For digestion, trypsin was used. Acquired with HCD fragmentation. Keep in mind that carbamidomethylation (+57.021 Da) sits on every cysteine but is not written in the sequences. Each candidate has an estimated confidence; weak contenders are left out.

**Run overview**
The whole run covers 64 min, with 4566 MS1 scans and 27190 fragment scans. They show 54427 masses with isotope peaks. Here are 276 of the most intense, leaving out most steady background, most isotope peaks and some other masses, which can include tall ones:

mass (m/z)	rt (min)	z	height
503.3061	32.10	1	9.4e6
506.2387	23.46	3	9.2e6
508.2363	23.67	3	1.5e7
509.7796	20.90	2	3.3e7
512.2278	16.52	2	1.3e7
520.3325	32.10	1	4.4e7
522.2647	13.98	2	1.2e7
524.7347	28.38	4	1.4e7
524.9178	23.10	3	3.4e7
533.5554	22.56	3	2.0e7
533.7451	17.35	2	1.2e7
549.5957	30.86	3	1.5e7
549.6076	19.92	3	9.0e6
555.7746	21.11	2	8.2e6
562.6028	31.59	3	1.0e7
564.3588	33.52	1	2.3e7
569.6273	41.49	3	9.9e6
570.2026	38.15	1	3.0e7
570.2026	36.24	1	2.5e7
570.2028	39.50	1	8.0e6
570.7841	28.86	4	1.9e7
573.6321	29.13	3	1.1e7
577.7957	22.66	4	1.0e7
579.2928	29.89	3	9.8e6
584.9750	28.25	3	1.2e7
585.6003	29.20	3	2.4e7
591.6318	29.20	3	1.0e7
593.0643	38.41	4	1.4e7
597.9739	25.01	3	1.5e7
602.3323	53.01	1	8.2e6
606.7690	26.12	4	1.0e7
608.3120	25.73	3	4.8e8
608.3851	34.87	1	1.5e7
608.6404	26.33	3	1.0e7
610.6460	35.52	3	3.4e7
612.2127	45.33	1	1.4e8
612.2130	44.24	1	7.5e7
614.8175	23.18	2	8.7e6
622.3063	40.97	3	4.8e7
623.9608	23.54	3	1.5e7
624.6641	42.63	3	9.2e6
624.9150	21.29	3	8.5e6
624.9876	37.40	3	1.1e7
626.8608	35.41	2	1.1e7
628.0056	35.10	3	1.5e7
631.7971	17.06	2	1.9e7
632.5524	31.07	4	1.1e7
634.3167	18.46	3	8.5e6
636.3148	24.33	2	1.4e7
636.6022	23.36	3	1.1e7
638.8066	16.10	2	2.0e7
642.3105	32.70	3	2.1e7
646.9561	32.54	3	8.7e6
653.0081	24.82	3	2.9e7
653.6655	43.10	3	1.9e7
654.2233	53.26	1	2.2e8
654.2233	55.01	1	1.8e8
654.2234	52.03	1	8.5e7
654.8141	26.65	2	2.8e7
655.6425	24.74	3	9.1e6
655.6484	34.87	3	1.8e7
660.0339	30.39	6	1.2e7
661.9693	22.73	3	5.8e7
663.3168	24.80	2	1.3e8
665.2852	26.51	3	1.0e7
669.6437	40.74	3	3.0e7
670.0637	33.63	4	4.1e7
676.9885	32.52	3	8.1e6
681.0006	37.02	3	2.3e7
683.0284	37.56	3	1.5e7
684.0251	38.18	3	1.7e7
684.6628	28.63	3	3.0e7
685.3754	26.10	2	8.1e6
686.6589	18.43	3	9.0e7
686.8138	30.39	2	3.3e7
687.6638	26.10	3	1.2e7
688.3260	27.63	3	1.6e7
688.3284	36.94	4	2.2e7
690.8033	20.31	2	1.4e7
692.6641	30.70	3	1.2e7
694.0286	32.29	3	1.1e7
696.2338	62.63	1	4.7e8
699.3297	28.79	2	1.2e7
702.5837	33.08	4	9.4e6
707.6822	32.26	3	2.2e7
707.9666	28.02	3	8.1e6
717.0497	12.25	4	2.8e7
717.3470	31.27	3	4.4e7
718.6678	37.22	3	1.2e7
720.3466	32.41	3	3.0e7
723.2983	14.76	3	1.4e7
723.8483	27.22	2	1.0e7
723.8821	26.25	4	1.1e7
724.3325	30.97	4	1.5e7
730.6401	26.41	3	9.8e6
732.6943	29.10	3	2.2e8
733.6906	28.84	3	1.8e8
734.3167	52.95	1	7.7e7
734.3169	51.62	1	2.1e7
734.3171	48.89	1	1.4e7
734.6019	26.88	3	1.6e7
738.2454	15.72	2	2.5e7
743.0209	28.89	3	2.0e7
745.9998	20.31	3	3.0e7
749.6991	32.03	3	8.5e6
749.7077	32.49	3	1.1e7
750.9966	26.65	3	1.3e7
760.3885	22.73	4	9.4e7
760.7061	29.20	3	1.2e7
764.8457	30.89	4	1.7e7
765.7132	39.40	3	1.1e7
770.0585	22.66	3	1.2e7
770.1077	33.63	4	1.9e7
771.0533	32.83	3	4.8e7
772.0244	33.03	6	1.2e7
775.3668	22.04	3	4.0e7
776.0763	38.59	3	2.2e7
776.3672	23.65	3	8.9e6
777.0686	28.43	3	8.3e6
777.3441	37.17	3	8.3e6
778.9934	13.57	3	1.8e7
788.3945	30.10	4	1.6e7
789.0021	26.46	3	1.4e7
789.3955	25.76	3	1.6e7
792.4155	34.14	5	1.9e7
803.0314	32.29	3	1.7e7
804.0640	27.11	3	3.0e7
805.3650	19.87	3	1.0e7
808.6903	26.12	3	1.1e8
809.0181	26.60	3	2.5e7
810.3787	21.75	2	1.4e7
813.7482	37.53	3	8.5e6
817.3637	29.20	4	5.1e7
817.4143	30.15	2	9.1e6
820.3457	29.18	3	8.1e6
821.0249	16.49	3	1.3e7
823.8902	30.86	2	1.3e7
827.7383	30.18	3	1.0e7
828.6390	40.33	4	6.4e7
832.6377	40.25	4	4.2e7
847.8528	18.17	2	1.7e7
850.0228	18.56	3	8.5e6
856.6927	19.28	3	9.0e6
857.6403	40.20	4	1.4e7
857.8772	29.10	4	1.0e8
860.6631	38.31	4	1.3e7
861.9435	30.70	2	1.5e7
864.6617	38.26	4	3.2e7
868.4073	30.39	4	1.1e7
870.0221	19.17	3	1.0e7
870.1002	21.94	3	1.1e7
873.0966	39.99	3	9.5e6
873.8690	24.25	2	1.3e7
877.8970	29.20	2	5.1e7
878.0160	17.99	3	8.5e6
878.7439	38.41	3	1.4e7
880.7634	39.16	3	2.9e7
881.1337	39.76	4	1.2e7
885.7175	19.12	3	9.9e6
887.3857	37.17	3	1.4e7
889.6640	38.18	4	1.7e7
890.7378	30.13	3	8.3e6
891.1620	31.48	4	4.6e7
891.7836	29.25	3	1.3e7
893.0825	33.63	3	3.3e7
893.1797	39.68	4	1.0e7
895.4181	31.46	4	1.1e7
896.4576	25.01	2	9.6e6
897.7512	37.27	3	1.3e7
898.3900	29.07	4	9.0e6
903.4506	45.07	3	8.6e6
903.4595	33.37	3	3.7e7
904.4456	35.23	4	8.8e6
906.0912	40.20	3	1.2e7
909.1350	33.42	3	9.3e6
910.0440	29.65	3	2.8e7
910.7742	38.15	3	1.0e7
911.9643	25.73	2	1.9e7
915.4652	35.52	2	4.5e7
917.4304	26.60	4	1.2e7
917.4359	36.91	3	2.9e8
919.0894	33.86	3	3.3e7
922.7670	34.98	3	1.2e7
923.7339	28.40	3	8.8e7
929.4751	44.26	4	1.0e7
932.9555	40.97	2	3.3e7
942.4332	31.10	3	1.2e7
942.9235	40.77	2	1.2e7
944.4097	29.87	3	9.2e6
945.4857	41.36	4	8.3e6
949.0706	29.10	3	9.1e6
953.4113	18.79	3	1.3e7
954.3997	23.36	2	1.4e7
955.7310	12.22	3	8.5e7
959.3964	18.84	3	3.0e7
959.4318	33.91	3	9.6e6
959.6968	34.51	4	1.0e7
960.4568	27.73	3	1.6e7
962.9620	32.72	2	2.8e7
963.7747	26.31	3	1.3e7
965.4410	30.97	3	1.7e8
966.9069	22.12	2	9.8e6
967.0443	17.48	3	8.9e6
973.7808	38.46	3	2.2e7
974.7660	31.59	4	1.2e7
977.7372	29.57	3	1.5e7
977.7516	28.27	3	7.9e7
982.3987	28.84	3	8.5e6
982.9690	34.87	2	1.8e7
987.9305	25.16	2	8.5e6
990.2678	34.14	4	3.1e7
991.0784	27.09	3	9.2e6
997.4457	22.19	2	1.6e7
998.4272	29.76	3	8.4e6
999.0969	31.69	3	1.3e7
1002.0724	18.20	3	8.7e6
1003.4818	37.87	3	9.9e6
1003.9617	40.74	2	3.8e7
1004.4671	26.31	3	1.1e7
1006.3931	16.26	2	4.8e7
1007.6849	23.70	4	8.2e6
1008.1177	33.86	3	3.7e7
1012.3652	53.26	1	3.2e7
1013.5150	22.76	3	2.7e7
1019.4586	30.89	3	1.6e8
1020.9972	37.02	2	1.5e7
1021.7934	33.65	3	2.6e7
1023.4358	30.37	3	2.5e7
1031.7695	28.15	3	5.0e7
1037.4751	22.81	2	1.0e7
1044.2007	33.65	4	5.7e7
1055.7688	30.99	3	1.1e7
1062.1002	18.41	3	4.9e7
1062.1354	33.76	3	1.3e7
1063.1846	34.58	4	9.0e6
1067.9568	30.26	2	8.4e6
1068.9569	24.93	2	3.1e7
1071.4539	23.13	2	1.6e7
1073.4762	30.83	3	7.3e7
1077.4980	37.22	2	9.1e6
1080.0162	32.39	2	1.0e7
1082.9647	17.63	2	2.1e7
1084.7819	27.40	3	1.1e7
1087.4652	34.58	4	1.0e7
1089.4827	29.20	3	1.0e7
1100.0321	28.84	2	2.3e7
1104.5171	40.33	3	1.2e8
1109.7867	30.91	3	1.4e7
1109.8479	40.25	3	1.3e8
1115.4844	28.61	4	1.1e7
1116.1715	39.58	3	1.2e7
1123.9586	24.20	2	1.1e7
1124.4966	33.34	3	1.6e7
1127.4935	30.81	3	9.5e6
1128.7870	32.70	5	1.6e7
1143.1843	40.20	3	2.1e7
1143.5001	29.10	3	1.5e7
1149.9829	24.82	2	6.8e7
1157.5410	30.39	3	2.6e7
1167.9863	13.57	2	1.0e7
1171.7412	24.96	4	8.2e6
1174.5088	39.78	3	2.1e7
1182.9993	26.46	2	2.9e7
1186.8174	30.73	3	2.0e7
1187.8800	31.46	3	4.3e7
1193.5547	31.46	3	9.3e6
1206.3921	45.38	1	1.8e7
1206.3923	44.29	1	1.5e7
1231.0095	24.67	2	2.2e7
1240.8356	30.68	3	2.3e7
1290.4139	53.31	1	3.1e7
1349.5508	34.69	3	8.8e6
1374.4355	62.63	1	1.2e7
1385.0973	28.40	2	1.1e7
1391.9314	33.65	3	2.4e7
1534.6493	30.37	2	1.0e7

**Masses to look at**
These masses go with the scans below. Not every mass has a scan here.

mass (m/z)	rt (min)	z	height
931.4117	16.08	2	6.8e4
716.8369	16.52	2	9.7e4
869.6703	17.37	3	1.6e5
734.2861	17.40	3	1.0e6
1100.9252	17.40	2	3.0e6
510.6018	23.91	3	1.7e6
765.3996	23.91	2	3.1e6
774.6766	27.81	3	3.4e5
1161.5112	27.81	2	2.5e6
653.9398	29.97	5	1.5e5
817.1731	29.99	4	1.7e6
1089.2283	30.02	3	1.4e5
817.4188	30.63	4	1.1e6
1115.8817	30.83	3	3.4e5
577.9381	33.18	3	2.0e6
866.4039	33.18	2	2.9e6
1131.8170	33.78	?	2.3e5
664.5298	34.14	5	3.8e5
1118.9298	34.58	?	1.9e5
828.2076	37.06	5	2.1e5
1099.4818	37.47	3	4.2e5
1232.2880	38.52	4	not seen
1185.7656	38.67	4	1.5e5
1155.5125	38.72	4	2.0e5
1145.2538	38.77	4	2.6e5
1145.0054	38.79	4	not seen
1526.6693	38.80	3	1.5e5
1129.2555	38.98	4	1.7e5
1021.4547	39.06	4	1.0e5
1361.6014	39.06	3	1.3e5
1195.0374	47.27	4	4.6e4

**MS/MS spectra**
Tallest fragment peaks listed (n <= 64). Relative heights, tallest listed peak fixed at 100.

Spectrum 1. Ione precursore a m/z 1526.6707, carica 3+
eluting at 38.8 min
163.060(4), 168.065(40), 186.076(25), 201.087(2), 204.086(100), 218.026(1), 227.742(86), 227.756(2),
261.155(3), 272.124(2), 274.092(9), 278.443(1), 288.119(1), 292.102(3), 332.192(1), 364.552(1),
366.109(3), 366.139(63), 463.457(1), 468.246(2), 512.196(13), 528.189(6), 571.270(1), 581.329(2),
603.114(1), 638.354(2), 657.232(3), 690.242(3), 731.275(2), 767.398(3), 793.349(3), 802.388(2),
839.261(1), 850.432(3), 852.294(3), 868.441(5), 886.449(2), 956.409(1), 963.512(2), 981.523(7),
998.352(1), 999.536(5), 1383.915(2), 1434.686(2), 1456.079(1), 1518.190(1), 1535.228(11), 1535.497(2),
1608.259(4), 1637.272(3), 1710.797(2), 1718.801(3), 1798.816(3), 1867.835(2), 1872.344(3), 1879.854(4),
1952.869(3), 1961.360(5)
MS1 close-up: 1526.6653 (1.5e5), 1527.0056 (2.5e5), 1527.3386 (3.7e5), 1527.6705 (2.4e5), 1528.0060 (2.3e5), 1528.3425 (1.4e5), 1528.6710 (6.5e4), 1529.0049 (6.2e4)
Ions assigned:
261.155 → y2
332.192 → y3
793.349 → y7
956.409 → y8
1867.835 → y18
201.087 → b2
272.124 → b3
571.270 → b6
886.449 → b9
999.536 → b10
767.398 → b8-18
868.441 → b9-18
981.523 → b10-18
168.065 → oxonium HexNAc-2H2O
186.076 → oxonium HexNAc-H2O
204.086 → oxonium HexNAc
366.139 → oxonium HexHexNAc
512.196 → oxonium HexHexNAcFuc
528.189 → oxonium Hex2HexNAc
1535.228 → Y1^2
1608.259 → Y1+Fuc^2
1798.816 → Y4^2
1879.854 → Y5^2
288.119 → internal GET
Proposed peptide: AEALGETLTLPGLVSADNGTYTCEAANK carrying about 1712 Da of N-glycan of unsettled composition (fairly high)

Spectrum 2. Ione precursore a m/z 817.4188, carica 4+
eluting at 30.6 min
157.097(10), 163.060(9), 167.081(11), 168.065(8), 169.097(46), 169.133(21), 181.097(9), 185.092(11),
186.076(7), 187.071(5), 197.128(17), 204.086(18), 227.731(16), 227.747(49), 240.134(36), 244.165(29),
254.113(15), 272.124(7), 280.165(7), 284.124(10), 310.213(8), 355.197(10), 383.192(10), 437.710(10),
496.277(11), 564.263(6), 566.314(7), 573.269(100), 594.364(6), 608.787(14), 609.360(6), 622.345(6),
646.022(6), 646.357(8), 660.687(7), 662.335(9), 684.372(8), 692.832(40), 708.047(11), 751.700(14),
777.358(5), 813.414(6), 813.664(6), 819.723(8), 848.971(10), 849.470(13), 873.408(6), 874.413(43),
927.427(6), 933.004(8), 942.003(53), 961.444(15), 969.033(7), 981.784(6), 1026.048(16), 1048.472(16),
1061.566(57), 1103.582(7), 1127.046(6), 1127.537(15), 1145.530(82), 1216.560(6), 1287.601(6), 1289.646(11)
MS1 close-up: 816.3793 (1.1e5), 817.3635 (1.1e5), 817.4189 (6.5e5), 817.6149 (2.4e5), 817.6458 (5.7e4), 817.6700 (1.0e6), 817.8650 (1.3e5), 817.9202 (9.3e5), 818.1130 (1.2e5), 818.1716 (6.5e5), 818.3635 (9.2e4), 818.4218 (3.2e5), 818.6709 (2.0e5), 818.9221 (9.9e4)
Ions assigned:
244.165 → y2
662.335 → y6
777.358 → y7
874.413 → y8
437.710 → y8^2
961.444 → y9
1048.472 → y10
1145.530 → y11
573.269 → y11^2
1216.560 → y12
608.787 → y12^2
1287.601 → y13
692.832 → y14^2
187.071 → b2
284.124 → b3
383.192 → b4
496.277 → b5
609.360 → b6
1289.646 → b12
942.003 → b18^2
660.687 → b19^3
1026.048 → b20^2
684.372 → b20^3
1061.566 → b21^2
708.047 → b21^3
355.197 → y3-18
564.263 → y11-18^2
933.004 → b18-18^2
157.097 → internal PS-28
167.081 → internal PS-18
169.097 → internal PA
169.133 → internal PV-28
185.092 → internal PS
197.128 → internal PV
240.134 → internal PAA
254.113 → internal PSS-18
272.124 → internal PSS
310.213 → internal PVL
Proposed peptide: ADPVLLNN(deam)HSNLKPAPTVPAAPSSPDTTSEPK (very low) / ADPVLLN(deam)NHSNLKPAPTVPAAPSSPDTTSEPK (very low) / ADPVLLNNHSN(deam)LKPAPTVPAAPSSPDTTSEPK (very low)
Same sequence; the site is what is uncertain.

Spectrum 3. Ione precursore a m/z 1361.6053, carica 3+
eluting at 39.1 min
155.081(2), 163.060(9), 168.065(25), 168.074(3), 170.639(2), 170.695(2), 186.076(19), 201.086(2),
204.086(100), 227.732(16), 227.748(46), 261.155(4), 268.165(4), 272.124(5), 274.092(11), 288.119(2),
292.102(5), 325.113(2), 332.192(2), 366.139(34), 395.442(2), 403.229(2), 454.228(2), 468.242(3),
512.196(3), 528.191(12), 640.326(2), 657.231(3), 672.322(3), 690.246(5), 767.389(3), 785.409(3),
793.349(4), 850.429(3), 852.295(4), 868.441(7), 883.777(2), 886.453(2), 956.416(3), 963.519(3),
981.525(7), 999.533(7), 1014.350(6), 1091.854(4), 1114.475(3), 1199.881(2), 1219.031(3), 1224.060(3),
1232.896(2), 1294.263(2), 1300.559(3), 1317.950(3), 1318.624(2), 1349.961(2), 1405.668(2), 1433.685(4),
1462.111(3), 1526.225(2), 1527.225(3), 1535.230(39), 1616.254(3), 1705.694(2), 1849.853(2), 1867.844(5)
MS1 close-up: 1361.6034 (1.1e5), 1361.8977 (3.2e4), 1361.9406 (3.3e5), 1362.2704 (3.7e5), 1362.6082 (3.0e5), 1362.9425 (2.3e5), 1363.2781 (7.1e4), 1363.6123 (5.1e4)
Ions assigned:
261.155 → y2
332.192 → y3
403.229 → y4
793.349 → y7
956.416 → y8
1114.475 → y10
1867.844 → y18
201.086 → b2
272.124 → b3
672.322 → b7
785.409 → b8
886.453 → b9
999.533 → b10
1849.853 → y18-18
767.389 → b8-18
868.441 → b9-18
981.525 → b10-18
168.065 → oxonium HexNAc-2H2O
186.076 → oxonium HexNAc-H2O
204.086 → oxonium HexNAc
366.139 → oxonium HexHexNAc
528.191 → oxonium Hex2HexNAc
1433.685 → Y0^2
1535.230 → Y1^2
155.081 → internal PG
268.165 → internal LPG
288.119 → internal GET
Proposed peptide: AEALGETLTLPGLVSADNGTYTCEAANK, glycosylated (about 1216 Da of glycan, composition uncertain) (fairly high)

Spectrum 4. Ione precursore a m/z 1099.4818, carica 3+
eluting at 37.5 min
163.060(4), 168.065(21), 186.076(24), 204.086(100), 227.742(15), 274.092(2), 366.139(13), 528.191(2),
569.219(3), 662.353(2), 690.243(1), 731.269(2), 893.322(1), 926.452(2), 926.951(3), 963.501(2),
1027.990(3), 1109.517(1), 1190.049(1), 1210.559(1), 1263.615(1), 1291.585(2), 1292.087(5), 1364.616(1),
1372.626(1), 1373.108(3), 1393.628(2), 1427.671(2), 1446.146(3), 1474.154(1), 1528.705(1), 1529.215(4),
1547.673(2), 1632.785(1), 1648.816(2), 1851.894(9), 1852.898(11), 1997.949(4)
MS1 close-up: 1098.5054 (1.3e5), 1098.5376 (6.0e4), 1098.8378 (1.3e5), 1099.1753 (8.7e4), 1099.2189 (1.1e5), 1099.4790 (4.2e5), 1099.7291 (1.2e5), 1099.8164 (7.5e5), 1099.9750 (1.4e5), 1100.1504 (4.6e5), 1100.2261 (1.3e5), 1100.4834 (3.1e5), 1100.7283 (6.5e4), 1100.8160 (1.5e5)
Ions assigned:
662.353 → y6
963.501 → y9
1263.615 → y11
168.065 → oxonium HexNAc-2H2O
186.076 → oxonium HexNAc-H2O
204.086 → oxonium HexNAc
366.139 → oxonium HexHexNAc
528.191 → oxonium Hex2HexNAc
926.452 → Y1^2
1027.990 → Y2^2
1190.049 → Y4^2
1648.816 → Y0
1851.894 → Y1
1997.949 → Y1+Fuc
926.951 → Y1^2 13C
1852.898 → Y1 13C
Proposed peptide: IN(HexNAc5Hex3Fuc1)GTWNGMIGEVVMK (fairly high)

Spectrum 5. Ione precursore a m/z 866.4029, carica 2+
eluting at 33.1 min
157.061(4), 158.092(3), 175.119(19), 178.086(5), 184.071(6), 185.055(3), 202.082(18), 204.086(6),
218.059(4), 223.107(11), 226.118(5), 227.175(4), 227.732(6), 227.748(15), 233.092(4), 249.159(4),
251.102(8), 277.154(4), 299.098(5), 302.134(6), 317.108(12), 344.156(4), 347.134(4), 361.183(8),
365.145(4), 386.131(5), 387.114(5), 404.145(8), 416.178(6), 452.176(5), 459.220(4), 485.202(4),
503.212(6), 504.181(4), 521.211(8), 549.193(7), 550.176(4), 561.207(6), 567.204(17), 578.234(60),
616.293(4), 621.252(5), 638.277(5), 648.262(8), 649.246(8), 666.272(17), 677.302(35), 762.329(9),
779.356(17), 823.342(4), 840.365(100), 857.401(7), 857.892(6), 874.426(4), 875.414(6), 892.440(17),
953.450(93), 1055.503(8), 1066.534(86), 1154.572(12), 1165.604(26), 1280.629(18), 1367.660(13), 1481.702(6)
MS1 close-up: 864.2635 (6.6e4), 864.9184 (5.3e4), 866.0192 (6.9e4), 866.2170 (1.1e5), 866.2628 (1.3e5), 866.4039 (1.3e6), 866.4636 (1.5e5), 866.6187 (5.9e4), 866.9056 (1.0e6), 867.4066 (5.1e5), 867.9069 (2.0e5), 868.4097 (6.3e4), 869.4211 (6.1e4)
Ions assigned:
175.119 → y1
361.183 → y3
521.211 → y4
578.234 → y5
677.302 → y6
840.365 → y7
953.450 → y8
1066.534 → y9
1165.604 → y10
1280.629 → y11
1367.660 → y12
1481.702 → y13
251.102 → b2
365.145 → b3
452.176 → b4
567.204 → b5
666.272 → b6
779.356 → b7
892.440 → b8
1055.503 → b9
1154.572 → b10
158.092 → y1-17
344.156 → y3-17
504.181 → y4-17
561.207 → y5-17
823.342 → y7-17
233.092 → b2-18
347.134 → b3-18
549.193 → b5-18
550.176 → b5-17
648.262 → b6-18
649.246 → b6-17
762.329 → b7-17
874.426 → b8-18
875.414 → b8-17
223.107 → a2
638.277 → a6
857.401 → precursor-18^2
857.892 → precursor-17^2
184.071 → internal SN-18
202.082 → internal SN
218.059 → internal GC
227.175 → internal II
249.159 → internal IY-28
277.154 → internal IY
299.098 → internal NSD-18
302.134 → internal SDV
317.108 → internal NSD
416.178 → internal NSDV
Proposed peptide: YSNSDVIIYVGCGER (high)

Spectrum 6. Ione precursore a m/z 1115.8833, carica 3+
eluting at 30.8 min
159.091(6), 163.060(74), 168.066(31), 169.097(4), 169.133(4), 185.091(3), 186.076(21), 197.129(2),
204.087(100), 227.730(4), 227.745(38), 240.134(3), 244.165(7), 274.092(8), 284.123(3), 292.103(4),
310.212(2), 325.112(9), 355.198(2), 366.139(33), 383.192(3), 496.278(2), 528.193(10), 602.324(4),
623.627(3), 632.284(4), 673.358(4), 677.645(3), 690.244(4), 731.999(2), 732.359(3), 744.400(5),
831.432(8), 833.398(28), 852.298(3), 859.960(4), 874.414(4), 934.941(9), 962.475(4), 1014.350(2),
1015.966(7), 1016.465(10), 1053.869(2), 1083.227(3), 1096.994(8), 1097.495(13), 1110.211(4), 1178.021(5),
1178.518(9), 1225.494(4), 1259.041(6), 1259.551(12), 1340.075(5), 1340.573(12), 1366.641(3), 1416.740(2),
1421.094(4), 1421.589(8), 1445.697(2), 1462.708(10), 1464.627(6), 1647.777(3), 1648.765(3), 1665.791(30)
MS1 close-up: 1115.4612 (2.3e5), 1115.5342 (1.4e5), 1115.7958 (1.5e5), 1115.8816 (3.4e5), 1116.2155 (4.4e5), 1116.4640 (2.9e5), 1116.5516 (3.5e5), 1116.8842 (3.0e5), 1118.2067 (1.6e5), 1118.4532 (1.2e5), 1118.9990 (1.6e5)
Ions assigned:
244.165 → y2
874.414 → y8
1225.494 → y11
1464.627 → y14
284.123 → b3
383.192 → b4
496.278 → b5
355.198 → y3-18
1366.641 → y14-98
1083.227 → precursor-98^3
1110.211 → precursor-17^3
Proposed peptide: ADPVLLNNHSNLKPAPTVPAAPSS(ph)PDTTSEPK (low) / ADPVLLNNHSNLKPAPTVPAAPS(ph)SPDTTSEPK (very low)
Same sequence; the site is what is uncertain.

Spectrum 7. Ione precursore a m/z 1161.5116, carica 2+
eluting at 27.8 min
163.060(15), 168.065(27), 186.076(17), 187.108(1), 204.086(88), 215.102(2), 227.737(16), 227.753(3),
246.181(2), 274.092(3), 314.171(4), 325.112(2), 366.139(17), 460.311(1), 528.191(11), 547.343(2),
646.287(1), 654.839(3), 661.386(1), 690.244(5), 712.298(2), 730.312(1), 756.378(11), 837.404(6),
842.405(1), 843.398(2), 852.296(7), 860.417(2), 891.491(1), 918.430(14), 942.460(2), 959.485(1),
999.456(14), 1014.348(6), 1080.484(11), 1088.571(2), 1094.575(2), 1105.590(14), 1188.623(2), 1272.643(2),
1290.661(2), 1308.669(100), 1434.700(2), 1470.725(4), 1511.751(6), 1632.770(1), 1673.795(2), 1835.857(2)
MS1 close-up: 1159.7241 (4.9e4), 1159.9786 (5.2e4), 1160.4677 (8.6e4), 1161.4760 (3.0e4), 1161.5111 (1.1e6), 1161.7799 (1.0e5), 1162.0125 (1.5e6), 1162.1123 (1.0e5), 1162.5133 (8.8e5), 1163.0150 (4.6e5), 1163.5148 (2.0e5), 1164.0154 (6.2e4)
Ions assigned:
246.181 → y2
460.311 → y4
547.343 → y5
661.386 → y6
891.491 → y8
215.102 → b2
314.171 → b3
646.287 → b6
860.417 → b8
959.485 → b9
730.312 → b7-17
842.405 → b8-18
942.460 → b9-17
187.108 → a2
168.065 → oxonium HexNAc-2H2O
186.076 → oxonium HexNAc-H2O
204.086 → oxonium HexNAc
366.139 → oxonium HexHexNAc
528.191 → oxonium Hex2HexNAc
654.839 → Y1^2
756.378 → Y2^2
837.404 → Y3^2
918.430 → Y4^2
999.456 → Y5^2
1105.590 → Y0
1308.669 → Y1
1511.751 → Y2
1673.795 → Y3
1835.857 → Y4
Proposed peptide: VDVMN(HexNAc2Hex5)STLVK (fairly high)

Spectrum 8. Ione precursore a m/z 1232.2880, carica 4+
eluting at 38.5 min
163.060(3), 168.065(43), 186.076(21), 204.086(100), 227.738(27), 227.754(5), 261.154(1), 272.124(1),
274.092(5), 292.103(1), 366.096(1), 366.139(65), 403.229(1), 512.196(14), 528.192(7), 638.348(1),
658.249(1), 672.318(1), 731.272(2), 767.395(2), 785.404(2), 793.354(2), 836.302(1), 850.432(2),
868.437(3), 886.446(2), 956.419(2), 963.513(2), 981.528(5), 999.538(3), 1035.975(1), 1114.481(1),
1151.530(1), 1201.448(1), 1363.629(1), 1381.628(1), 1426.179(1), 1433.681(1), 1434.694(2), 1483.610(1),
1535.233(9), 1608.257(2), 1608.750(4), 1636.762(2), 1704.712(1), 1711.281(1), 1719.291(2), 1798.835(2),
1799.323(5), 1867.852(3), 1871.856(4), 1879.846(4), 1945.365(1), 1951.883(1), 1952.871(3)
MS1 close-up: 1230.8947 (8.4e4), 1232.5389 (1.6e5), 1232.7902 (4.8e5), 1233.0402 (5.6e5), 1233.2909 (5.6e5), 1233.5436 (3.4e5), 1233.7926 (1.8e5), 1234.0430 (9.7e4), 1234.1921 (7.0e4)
Ions assigned:
261.154 → y2
403.229 → y4
793.354 → y7
956.419 → y8
1114.481 → y10
1867.852 → y18
272.124 → b3
672.318 → b7
785.404 → b8
886.446 → b9
999.538 → b10
1483.610 → y14-18
767.395 → b8-18
868.437 → b9-18
981.528 → b10-18
168.065 → oxonium HexNAc-2H2O
186.076 → oxonium HexNAc-H2O
204.086 → oxonium HexNAc
274.092 → oxonium NeuAc-H2O
292.103 → oxonium NeuAc
366.139 → oxonium HexHexNAc
512.196 → oxonium HexHexNAcFuc
528.192 → oxonium Hex2HexNAc
1433.681 → Y0^2
1535.233 → Y1^2
1608.257 → Y1+Fuc^2
1636.762 → Y2^2
1798.835 → Y4^2
1879.846 → Y5^2
1608.750 → Y1+Fuc^2 13C
1799.323 → Y4^2 13C
Proposed peptide: AEALGETLTLPGLVSADN(HexNAc4Hex5Fuc1NeuAc1)GTYTCEAANK (fairly high)

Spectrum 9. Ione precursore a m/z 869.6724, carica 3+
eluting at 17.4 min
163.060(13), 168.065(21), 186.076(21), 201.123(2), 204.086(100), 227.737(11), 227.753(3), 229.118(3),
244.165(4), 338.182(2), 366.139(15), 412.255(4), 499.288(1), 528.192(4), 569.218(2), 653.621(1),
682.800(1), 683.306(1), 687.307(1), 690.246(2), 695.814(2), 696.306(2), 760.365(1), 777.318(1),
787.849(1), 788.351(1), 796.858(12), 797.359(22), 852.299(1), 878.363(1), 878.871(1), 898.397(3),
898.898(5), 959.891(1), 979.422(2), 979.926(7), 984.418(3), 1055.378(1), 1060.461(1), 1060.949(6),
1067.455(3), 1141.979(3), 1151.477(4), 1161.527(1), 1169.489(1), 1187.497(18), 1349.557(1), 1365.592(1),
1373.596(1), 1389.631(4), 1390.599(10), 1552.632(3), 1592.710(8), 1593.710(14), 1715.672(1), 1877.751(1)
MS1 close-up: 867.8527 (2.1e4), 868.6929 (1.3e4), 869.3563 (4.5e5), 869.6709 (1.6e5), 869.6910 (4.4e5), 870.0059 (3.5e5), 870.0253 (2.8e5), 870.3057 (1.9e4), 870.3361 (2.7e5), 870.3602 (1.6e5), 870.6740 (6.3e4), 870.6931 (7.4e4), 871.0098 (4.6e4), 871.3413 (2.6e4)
Ions assigned: none made
Proposed peptide: no confident match

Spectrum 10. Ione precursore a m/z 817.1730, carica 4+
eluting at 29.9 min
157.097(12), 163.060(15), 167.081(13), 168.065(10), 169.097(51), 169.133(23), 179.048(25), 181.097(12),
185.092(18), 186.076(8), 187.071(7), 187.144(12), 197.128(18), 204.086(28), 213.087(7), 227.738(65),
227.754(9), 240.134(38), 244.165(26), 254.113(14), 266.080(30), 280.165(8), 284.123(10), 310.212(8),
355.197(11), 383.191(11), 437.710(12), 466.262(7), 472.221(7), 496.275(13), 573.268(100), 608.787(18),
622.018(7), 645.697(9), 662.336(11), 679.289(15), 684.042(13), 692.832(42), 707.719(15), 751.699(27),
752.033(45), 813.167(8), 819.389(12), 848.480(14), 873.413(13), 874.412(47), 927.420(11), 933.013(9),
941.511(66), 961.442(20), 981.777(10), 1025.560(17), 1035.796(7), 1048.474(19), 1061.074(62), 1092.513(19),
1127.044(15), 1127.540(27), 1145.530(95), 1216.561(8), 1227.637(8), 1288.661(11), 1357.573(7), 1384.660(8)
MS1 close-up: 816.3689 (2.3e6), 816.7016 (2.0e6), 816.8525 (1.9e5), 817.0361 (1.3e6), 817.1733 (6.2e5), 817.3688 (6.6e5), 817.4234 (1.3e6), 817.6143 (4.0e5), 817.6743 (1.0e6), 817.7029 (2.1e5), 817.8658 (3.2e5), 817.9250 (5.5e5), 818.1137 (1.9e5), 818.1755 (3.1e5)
Ions assigned:
244.165 → y2
662.336 → y6
874.412 → y8
437.710 → y8^2
961.442 → y9
1048.474 → y10
1145.530 → y11
573.268 → y11^2
1216.561 → y12
608.787 → y12^2
1384.660 → y14
692.832 → y14^2
187.071 → b2
284.123 → b3
383.191 → b4
496.275 → b5
1288.661 → b12
941.511 → b18^2
1025.560 → b20^2
684.042 → b20^3
1061.074 → b21^2
707.719 → b21^3
355.197 → y3-18
472.221 → y9-18^2
157.097 → internal PS-28
167.081 → internal PS-18
169.097 → internal PA
169.133 → internal PV-28
185.092 → internal PS
197.128 → internal PV
213.087 → internal DP
240.134 → internal PAA
310.212 → internal PVL
466.262 → internal PAPTV
Proposed peptide: ADPVLLNNHSNLKPAPTVPAAPSSPDTTSEPK (fairly high)

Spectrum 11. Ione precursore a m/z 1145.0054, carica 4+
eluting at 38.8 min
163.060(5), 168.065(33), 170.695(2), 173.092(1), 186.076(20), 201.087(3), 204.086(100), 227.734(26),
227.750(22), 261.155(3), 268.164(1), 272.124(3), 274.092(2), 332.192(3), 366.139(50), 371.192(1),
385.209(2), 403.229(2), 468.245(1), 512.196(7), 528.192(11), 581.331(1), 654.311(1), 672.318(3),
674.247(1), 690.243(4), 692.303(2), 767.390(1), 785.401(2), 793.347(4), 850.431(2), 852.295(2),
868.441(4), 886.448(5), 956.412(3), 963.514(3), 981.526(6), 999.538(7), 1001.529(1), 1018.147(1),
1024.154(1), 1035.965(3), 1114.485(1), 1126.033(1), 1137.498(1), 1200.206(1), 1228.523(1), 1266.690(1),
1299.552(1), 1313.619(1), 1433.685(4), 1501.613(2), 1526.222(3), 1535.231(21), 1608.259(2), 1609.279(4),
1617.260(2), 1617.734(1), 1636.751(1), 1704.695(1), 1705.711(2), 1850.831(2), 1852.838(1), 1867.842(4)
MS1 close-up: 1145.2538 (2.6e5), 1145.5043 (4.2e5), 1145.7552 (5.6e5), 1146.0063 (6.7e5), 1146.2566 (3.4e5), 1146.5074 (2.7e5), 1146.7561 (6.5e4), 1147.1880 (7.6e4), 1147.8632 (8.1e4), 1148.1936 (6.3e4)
Ions assigned:
261.155 → y2
332.192 → y3
403.229 → y4
692.303 → y6
793.347 → y7
956.412 → y8
1114.485 → y10
1228.523 → y11
1501.613 → y14
1867.842 → y18
201.087 → b2
272.124 → b3
385.209 → b4
672.318 → b7
785.401 → b8
886.448 → b9
999.538 → b10
1266.690 → b13
1850.831 → y18-17
654.311 → b7-18
767.390 → b8-18
868.441 → b9-18
981.526 → b10-18
173.092 → a2
168.065 → oxonium HexNAc-2H2O
186.076 → oxonium HexNAc-H2O
204.086 → oxonium HexNAc
274.092 → oxonium NeuAc-H2O
366.139 → oxonium HexHexNAc
528.192 → oxonium Hex2HexNAc
1433.685 → Y0^2
1535.231 → Y1^2
268.164 → internal LPG
371.192 → internal EALG
Proposed peptide: AEALGETLTLPGLVSADNGTYTCEAANK carrying about 1711 Da of N-glycan of unsettled composition (fairly high)

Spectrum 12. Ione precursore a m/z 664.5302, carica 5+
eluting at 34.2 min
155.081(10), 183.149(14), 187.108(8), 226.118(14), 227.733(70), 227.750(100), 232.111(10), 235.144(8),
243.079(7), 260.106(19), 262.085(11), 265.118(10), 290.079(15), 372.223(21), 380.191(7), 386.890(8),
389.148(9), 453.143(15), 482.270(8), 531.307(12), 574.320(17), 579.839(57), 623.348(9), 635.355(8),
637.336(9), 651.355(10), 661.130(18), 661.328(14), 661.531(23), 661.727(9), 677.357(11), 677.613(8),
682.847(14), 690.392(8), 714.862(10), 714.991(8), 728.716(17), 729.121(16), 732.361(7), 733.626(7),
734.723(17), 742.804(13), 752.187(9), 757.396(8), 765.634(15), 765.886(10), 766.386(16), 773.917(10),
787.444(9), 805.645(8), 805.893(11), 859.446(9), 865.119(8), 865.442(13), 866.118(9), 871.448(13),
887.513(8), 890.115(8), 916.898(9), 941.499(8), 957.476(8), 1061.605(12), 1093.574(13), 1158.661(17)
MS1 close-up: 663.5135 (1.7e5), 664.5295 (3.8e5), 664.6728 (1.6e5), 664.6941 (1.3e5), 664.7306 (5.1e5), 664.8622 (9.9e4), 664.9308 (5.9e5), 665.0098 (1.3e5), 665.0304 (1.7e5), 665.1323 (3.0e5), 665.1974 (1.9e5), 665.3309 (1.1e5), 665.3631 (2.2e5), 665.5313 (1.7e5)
Ions assigned:
372.223 → y3
637.336 → y5
1061.605 → y9
531.307 → y9^2
1158.661 → y10
579.839 → y10^2
386.890 → y10^3
677.357 → y18^3
890.115 → y24^3
260.106 → b2
389.148 → b3
916.898 → b16^2
482.270 → y4-18
635.355 → y11-17^2
232.111 → a2
661.130 → precursor-17^5
380.191 → internal LEH
453.143 → internal CEY
690.392 → internal PLTIHQ
661.328 → precursor-17^5 13C
661.531 → precursor-17^5 13C2
661.727 → precursor-17^5 13C3
Proposed peptide: VCEYVGTLEHTHFSDGLSQPPLTIHQPQK (fairly high)

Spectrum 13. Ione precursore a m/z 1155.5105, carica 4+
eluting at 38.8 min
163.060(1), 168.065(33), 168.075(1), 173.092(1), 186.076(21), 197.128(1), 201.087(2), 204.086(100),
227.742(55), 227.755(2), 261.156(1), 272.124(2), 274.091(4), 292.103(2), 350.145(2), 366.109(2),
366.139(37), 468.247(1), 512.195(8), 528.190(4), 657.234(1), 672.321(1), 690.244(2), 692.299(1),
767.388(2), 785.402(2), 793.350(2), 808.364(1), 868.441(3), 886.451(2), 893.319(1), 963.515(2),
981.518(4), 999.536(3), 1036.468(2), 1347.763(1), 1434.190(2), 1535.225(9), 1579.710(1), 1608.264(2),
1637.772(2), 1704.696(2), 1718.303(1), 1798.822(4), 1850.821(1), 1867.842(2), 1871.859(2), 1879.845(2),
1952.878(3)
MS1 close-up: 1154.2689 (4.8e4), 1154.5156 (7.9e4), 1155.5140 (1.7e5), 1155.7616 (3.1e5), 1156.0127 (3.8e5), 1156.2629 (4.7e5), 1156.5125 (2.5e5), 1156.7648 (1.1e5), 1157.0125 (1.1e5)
Ions assigned:
261.156 → y2
692.299 → y6
793.350 → y7
1867.842 → y18
201.087 → b2
272.124 → b3
672.321 → b7
785.402 → b8
886.451 → b9
999.536 → b10
1850.821 → y18-17
767.388 → b8-18
868.441 → b9-18
981.518 → b10-18
173.092 → a2
168.065 → oxonium HexNAc-2H2O
186.076 → oxonium HexNAc-H2O
204.086 → oxonium HexNAc
366.139 → oxonium HexHexNAc
512.195 → oxonium HexHexNAcFuc
528.190 → oxonium Hex2HexNAc
1535.225 → Y1^2
1608.264 → Y1+Fuc^2
1798.822 → Y4^2
1879.845 → Y5^2
Proposed peptide: AEALGETLTLPGLVSADNGTYTCEAANK, glycosylated (about 1753 Da of glycan, composition uncertain) (fairly high)

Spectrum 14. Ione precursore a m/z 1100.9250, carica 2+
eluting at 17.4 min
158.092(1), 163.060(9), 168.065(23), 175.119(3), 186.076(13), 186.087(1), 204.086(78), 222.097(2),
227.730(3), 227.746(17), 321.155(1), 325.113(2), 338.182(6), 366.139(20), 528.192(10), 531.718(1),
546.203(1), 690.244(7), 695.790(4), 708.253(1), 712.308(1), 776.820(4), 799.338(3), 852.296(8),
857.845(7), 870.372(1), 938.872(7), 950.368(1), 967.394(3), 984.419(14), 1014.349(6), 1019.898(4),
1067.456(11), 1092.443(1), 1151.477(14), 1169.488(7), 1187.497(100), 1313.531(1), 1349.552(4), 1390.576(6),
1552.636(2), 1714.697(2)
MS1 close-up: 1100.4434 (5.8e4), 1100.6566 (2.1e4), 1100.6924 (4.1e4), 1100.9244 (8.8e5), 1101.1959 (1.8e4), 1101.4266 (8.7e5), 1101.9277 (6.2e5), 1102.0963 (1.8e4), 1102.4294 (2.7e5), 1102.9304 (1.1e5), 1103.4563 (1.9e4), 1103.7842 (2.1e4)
Ions assigned:
175.119 → y1
338.182 → y2
712.308 → y5
799.338 → y6
870.372 → y7
186.087 → b2
321.155 → y2-17
158.092 → a2
168.065 → oxonium HexNAc-2H2O
186.076 → oxonium HexNAc-H2O
204.086 → oxonium HexNAc
366.139 → oxonium HexHexNAc
528.192 → oxonium Hex2HexNAc
695.790 → Y2^2
776.820 → Y3^2
857.845 → Y4^2
938.872 → Y5^2
984.419 → Y0
1187.497 → Y1
1390.576 → Y2
1552.636 → Y3
1714.697 → Y4
Proposed peptide: N(HexNAc2Hex5)ASNMEYR (fairly high)

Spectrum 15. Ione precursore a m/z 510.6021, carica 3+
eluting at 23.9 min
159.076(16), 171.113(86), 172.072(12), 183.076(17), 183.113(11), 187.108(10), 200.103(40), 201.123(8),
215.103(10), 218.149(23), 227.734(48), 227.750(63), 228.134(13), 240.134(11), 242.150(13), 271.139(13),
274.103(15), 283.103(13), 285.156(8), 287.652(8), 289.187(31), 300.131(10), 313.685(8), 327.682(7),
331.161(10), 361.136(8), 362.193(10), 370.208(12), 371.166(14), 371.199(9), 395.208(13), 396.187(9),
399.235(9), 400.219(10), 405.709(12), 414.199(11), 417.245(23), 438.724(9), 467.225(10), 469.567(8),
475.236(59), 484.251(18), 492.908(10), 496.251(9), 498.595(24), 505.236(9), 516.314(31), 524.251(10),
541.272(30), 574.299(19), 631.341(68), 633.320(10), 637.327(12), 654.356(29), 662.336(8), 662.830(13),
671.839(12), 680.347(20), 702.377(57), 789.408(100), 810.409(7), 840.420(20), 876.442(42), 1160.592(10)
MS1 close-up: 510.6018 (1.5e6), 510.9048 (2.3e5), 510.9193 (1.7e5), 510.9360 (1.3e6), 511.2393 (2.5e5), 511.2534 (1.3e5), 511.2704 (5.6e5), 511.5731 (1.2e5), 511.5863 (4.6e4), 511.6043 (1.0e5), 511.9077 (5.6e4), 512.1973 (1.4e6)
Ions assigned:
218.149 → y2
289.187 → y3
417.245 → y4
516.314 → y5
631.341 → y6
702.377 → y7
789.408 → y8
395.208 → y8^2
876.442 → y9
438.724 → y9^2
1160.592 → y12
680.347 → y14^2
171.113 → b2
242.150 → b3
370.208 → b4
541.272 → b6
654.356 → b7
201.123 → y2-17
399.235 → y4-18
400.219 → y4-17
671.839 → y14-17^2
524.251 → b6-17
637.327 → b7-17
810.409 → b9-18
159.076 → internal SA
172.072 → internal GN
187.108 → internal DV-28
200.103 → internal AQ
215.103 → internal DV
228.134 → internal NL
271.139 → internal QAA
274.103 → internal SAD
285.156 → internal GNL
300.131 → internal QGN
361.136 → internal SSAD
371.166 → internal AQGN
414.199 → internal ADVQ
Proposed peptide: AVAQGNLSSADVQAAK (high)

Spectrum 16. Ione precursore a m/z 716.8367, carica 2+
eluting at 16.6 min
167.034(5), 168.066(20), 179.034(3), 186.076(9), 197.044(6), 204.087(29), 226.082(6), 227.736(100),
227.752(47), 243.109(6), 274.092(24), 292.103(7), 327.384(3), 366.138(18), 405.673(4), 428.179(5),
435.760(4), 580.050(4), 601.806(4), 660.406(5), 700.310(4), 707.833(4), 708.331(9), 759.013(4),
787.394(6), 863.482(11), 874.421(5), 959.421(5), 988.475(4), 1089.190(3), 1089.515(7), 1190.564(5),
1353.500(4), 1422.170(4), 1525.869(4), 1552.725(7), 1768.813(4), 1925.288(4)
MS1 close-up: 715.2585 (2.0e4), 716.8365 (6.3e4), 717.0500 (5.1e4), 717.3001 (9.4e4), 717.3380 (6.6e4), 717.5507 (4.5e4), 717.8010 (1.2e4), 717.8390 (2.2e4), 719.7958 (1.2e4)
Ions assigned:
787.394 → y7
874.421 → y8
988.475 → y9
1089.515 → y10
1190.564 → y11
243.109 → b2
226.082 → b2-17
428.179 → b4-17
707.833 → precursor-18^2
Proposed peptide: NQTTNSPTDNVNK (high)

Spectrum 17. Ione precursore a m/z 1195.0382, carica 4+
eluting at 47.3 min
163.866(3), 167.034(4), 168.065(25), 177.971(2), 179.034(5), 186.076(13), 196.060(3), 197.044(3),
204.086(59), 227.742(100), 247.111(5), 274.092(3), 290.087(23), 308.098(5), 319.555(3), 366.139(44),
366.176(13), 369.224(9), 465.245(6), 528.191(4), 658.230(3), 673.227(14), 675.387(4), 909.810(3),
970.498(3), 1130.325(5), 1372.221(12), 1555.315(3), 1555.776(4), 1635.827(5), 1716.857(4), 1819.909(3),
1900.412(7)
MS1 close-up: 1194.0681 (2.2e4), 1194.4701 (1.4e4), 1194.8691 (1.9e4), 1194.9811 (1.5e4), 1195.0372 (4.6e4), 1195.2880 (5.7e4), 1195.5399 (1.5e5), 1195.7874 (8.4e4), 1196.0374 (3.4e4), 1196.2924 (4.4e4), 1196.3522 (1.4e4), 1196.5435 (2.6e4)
Ions assigned: none made
Proposed peptide: unknown

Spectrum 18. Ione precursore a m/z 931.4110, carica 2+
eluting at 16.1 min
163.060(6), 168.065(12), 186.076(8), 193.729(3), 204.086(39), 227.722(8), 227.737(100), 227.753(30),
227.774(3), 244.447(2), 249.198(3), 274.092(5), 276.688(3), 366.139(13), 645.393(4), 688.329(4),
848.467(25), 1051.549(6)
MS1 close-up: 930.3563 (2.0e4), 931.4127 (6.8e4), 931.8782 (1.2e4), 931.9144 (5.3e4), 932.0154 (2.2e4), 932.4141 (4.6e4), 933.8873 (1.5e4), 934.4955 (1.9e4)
Ions assigned:
688.329 → b6
Proposed peptide: GERPFTCMECGKSFR (low)

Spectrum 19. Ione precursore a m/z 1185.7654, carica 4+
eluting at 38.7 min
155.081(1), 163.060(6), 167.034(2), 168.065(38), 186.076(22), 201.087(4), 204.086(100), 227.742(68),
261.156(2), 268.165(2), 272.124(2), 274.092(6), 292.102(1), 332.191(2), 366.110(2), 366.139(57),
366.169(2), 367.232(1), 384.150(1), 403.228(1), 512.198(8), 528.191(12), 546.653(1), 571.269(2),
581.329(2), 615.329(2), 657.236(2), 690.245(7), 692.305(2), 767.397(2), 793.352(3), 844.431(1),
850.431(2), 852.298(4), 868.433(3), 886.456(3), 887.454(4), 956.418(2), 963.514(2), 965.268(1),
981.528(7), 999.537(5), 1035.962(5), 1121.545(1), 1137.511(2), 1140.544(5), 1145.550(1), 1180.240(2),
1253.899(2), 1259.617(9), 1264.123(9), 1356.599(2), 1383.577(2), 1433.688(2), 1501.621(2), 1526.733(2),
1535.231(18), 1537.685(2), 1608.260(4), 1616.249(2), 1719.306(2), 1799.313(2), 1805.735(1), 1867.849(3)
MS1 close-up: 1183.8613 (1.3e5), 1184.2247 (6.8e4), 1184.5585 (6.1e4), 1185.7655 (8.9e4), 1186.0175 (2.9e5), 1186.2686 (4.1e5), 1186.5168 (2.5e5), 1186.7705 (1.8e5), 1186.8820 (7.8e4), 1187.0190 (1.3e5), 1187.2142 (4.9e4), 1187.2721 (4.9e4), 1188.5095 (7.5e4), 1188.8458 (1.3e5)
Ions assigned:
261.156 → y2
332.191 → y3
403.228 → y4
692.305 → y6
793.352 → y7
956.418 → y8
1501.621 → y14
1867.849 → y18
201.087 → b2
272.124 → b3
571.269 → b6
886.456 → b9
999.537 → b10
767.397 → b8-18
868.433 → b9-18
981.528 → b10-18
168.065 → oxonium HexNAc-2H2O
186.076 → oxonium HexNAc-H2O
204.086 → oxonium HexNAc
366.139 → oxonium HexHexNAc
512.198 → oxonium HexHexNAcFuc
528.191 → oxonium Hex2HexNAc
1433.688 → Y0^2
1535.231 → Y1^2
1608.260 → Y1+Fuc^2
155.081 → internal PG
268.165 → internal LPG
367.232 → internal PGLV
Proposed peptide: AEALGETLTLPGLVSADNGTYTCEAANK, glycosylated (about 1874 Da of glycan, composition uncertain) (fairly high)

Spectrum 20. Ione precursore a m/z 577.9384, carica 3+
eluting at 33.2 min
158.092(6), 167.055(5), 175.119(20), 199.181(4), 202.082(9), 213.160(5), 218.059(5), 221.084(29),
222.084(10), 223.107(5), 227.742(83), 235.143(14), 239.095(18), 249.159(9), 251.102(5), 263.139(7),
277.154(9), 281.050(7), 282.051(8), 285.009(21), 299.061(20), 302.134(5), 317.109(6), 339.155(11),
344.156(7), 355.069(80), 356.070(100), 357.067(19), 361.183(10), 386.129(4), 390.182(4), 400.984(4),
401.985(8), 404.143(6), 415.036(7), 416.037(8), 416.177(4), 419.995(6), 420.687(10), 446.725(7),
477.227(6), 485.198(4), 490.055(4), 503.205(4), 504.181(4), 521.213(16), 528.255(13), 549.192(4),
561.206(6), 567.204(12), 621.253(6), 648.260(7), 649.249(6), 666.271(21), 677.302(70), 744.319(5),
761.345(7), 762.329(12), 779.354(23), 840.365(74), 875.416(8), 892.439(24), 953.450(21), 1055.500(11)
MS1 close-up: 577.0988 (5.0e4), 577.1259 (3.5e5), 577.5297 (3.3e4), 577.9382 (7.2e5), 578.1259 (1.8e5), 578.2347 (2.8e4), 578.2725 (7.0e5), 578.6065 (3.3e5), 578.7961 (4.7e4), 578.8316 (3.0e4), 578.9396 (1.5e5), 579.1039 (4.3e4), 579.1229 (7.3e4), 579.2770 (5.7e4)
The same neutral mass as scan 5, at another charge and at about the same time. The peaks in common include that scan's b8, b9, y1, y3, y4, y6, y7 and y8.
Ions assigned:
175.119 → y1
361.183 → y3
521.213 → y4
677.302 → y6
339.155 → y6^2
840.365 → y7
420.687 → y7^2
953.450 → y8
477.227 → y8^2
251.102 → b2
567.204 → b5
666.271 → b6
779.354 → b7
892.439 → b8
1055.500 → b9
158.092 → y1-17
344.156 → y3-17
503.205 → y4-18
504.181 → y4-17
561.206 → y5-17
549.192 → b5-18
648.260 → b6-18
649.249 → b6-17
761.345 → b7-18
762.329 → b7-17
875.416 → b8-17
223.107 → a2
202.082 → internal SN
213.160 → internal VI
218.059 → internal GC
235.143 → internal YV-28
249.159 → internal IY-28
263.139 → internal YV
277.154 → internal IY
302.134 → internal SDV
317.109 → internal NSD
404.143 → internal SNSD
416.177 → internal NSDV
Proposed peptide: YSNSDVIIYVGCGER (high)

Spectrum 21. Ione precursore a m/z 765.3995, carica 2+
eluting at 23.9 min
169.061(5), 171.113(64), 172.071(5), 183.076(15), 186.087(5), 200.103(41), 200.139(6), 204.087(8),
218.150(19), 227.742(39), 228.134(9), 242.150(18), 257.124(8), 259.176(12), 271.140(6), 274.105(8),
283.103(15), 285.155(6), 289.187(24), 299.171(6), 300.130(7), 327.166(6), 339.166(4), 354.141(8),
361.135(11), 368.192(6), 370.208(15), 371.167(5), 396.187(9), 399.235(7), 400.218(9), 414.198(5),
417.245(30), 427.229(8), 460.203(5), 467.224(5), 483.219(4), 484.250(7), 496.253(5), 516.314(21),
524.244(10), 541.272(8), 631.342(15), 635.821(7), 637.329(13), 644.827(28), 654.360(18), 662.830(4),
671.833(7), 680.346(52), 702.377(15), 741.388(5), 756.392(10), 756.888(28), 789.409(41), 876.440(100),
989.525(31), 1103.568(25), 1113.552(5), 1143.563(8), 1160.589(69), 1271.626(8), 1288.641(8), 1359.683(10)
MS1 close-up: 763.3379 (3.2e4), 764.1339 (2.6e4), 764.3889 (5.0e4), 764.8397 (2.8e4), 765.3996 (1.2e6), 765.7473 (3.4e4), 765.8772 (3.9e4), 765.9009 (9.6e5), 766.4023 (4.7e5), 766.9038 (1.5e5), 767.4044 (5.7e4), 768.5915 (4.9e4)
Same neutral mass as scan 15, at another charge and at about the same time. Shared peaks include scan 15's y4, y5, y6, y7, y8, y9, y12 and y14^2.
Ions assigned:
218.150 → y2
289.187 → y3
417.245 → y4
516.314 → y5
631.342 → y6
702.377 → y7
789.409 → y8
876.440 → y9
989.525 → y10
1103.568 → y11
1160.589 → y12
1288.641 → y13
644.827 → y13^2
1359.683 → y14
680.346 → y14^2
171.113 → b2
242.150 → b3
370.208 → b4
427.229 → b5
541.272 → b6
654.360 → b7
741.388 → b8
1113.552 → b12
200.139 → y2-18
399.235 → y4-18
400.218 → y4-17
1143.563 → y12-17
1271.626 → y13-17
635.821 → y13-18^2
671.833 → y14-17^2
524.244 → b6-17
637.329 → b7-17
756.392 → precursor-18^2
756.888 → precursor-17^2
172.071 → internal GN
186.087 → internal QG
200.103 → internal AQ
228.134 → internal NL
257.124 → internal AQG
271.140 → internal QAA
274.105 → internal SAD
285.155 → internal GNL
299.171 → internal VAQ
300.130 → internal QGN
361.135 → internal SSAD
371.167 → internal AQGN
414.198 → internal ADVQ
Proposed peptide: AVAQGNLSSADVQAAK (high)

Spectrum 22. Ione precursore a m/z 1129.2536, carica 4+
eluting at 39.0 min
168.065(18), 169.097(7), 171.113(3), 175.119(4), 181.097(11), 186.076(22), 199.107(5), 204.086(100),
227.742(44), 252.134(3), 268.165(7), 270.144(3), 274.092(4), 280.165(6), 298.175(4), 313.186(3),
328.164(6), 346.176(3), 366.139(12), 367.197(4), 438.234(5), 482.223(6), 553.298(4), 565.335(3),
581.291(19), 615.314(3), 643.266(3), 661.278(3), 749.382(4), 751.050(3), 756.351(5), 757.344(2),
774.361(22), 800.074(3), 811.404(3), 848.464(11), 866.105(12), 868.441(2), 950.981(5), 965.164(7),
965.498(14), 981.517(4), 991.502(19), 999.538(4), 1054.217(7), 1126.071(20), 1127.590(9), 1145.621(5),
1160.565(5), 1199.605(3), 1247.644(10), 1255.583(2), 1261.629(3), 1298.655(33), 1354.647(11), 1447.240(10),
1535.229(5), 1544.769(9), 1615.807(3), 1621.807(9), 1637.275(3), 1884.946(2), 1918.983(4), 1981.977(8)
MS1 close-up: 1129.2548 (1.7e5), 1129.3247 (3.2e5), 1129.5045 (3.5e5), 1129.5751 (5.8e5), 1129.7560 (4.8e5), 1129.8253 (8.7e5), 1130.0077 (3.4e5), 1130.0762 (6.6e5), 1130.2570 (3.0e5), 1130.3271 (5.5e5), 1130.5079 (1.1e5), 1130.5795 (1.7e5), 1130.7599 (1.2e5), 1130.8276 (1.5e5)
Ions assigned: none made
Proposed peptide: no reliable match

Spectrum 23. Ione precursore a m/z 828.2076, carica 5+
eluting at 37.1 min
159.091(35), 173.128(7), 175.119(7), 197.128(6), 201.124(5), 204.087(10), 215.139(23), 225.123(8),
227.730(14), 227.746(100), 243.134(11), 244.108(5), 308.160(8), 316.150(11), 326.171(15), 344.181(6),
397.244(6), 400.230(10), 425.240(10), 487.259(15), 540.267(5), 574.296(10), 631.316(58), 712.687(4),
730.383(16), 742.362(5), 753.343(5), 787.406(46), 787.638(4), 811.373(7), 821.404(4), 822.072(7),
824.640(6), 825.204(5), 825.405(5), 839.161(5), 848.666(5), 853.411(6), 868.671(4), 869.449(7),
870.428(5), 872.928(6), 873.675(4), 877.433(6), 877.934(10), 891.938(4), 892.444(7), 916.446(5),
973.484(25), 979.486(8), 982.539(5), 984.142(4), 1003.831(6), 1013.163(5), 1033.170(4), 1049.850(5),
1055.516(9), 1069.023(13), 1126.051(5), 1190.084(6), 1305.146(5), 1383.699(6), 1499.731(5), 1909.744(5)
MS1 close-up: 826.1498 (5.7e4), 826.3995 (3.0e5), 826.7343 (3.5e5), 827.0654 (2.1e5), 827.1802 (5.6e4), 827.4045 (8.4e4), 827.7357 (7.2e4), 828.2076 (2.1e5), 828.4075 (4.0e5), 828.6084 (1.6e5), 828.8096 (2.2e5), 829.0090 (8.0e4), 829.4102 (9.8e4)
Ions assigned:
175.119 → y1
400.230 → y3
487.259 → y4
574.296 → y5
631.316 → y6
730.383 → y7
787.406 → y8
973.484 → y9
243.134 → b2
344.181 → b3
1055.516 → b29^3
225.123 → b2-18
326.171 → b3-18
425.240 → b4-18
540.267 → b5-18
215.139 → a2
173.128 → internal TV-28
201.124 → internal TV
244.108 → internal WG
316.150 → internal TVD
159.091 → immonium W
Proposed peptide: ELTVDPTAAGDVRPIMHHPPSQIDDLETQWGVGSSPQR (fairly high)

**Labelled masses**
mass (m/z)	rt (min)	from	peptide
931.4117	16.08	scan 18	GERPFTCMECGKSFR (only a guess)
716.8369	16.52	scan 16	NQTTNSPTDNVNK
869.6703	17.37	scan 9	unknown
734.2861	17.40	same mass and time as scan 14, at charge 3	N(HexNAc2Hex5)ASNMEYR
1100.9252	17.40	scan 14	N(HexNAc2Hex5)ASNMEYR
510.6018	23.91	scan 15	AVAQGNLSSADVQAAK
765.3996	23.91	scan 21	AVAQGNLSSADVQAAK
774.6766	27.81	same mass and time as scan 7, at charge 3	VDVMN(HexNAc2Hex5)STLVK
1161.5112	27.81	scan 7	VDVMN(HexNAc2Hex5)STLVK
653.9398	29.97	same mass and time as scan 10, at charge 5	ADPVLLNNHSNLKPAPTVPAAPSSPDTTSEPK
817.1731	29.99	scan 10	ADPVLLNNHSNLKPAPTVPAAPSSPDTTSEPK
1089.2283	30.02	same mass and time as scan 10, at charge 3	ADPVLLNNHSNLKPAPTVPAAPSSPDTTSEPK
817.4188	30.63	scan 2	ADPVLLNN(deam)HSNLKPAPTVPAAPSSPDTTSEPK (site uncertain)
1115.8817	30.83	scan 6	ADPVLLNNHSNLKPAPTVPAAPSS(ph)PDTTSEPK (site uncertain)
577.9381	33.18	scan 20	YSNSDVIIYVGCGER
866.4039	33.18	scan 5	YSNSDVIIYVGCGER
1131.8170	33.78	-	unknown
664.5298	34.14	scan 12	VCEYVGTLEHTHFSDGLSQPPLTIHQPQK
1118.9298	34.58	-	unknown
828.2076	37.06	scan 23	ELTVDPTAAGDVRPIMHHPPSQIDDLETQWGVGSSPQR
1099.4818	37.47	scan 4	IN(HexNAc5Hex3Fuc1)GTWNGMIGEVVMK
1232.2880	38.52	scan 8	AEALGETLTLPGLVSADN(HexNAc4Hex5Fuc1NeuAc1)GTYTCEAANK
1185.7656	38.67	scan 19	AEALGETLTLPGLVSADNGTYTCEAANK with an N-glycan of about 1874 Da, composition not settled
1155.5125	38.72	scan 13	AEALGETLTLPGLVSADNGTYTCEAANK carrying about 1753 Da of N-glycan of unsettled composition
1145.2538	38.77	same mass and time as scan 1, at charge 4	AEALGETLTLPGLVSADNGTYTCEAANK with an N-glycan of about 1712 Da, composition not settled
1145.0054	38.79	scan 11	AEALGETLTLPGLVSADNGTYTCEAANK carrying about 1711 Da of N-glycan of unsettled composition
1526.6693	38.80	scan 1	AEALGETLTLPGLVSADNGTYTCEAANK carrying about 1712 Da of N-glycan of unsettled composition
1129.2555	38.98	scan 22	unknown
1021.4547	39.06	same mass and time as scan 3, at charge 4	AEALGETLTLPGLVSADNGTYTCEAANK with an N-glycan of about 1216 Da, composition not settled
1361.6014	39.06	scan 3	AEALGETLTLPGLVSADNGTYTCEAANK with an N-glycan of about 1216 Da, composition not settled
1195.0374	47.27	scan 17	unknown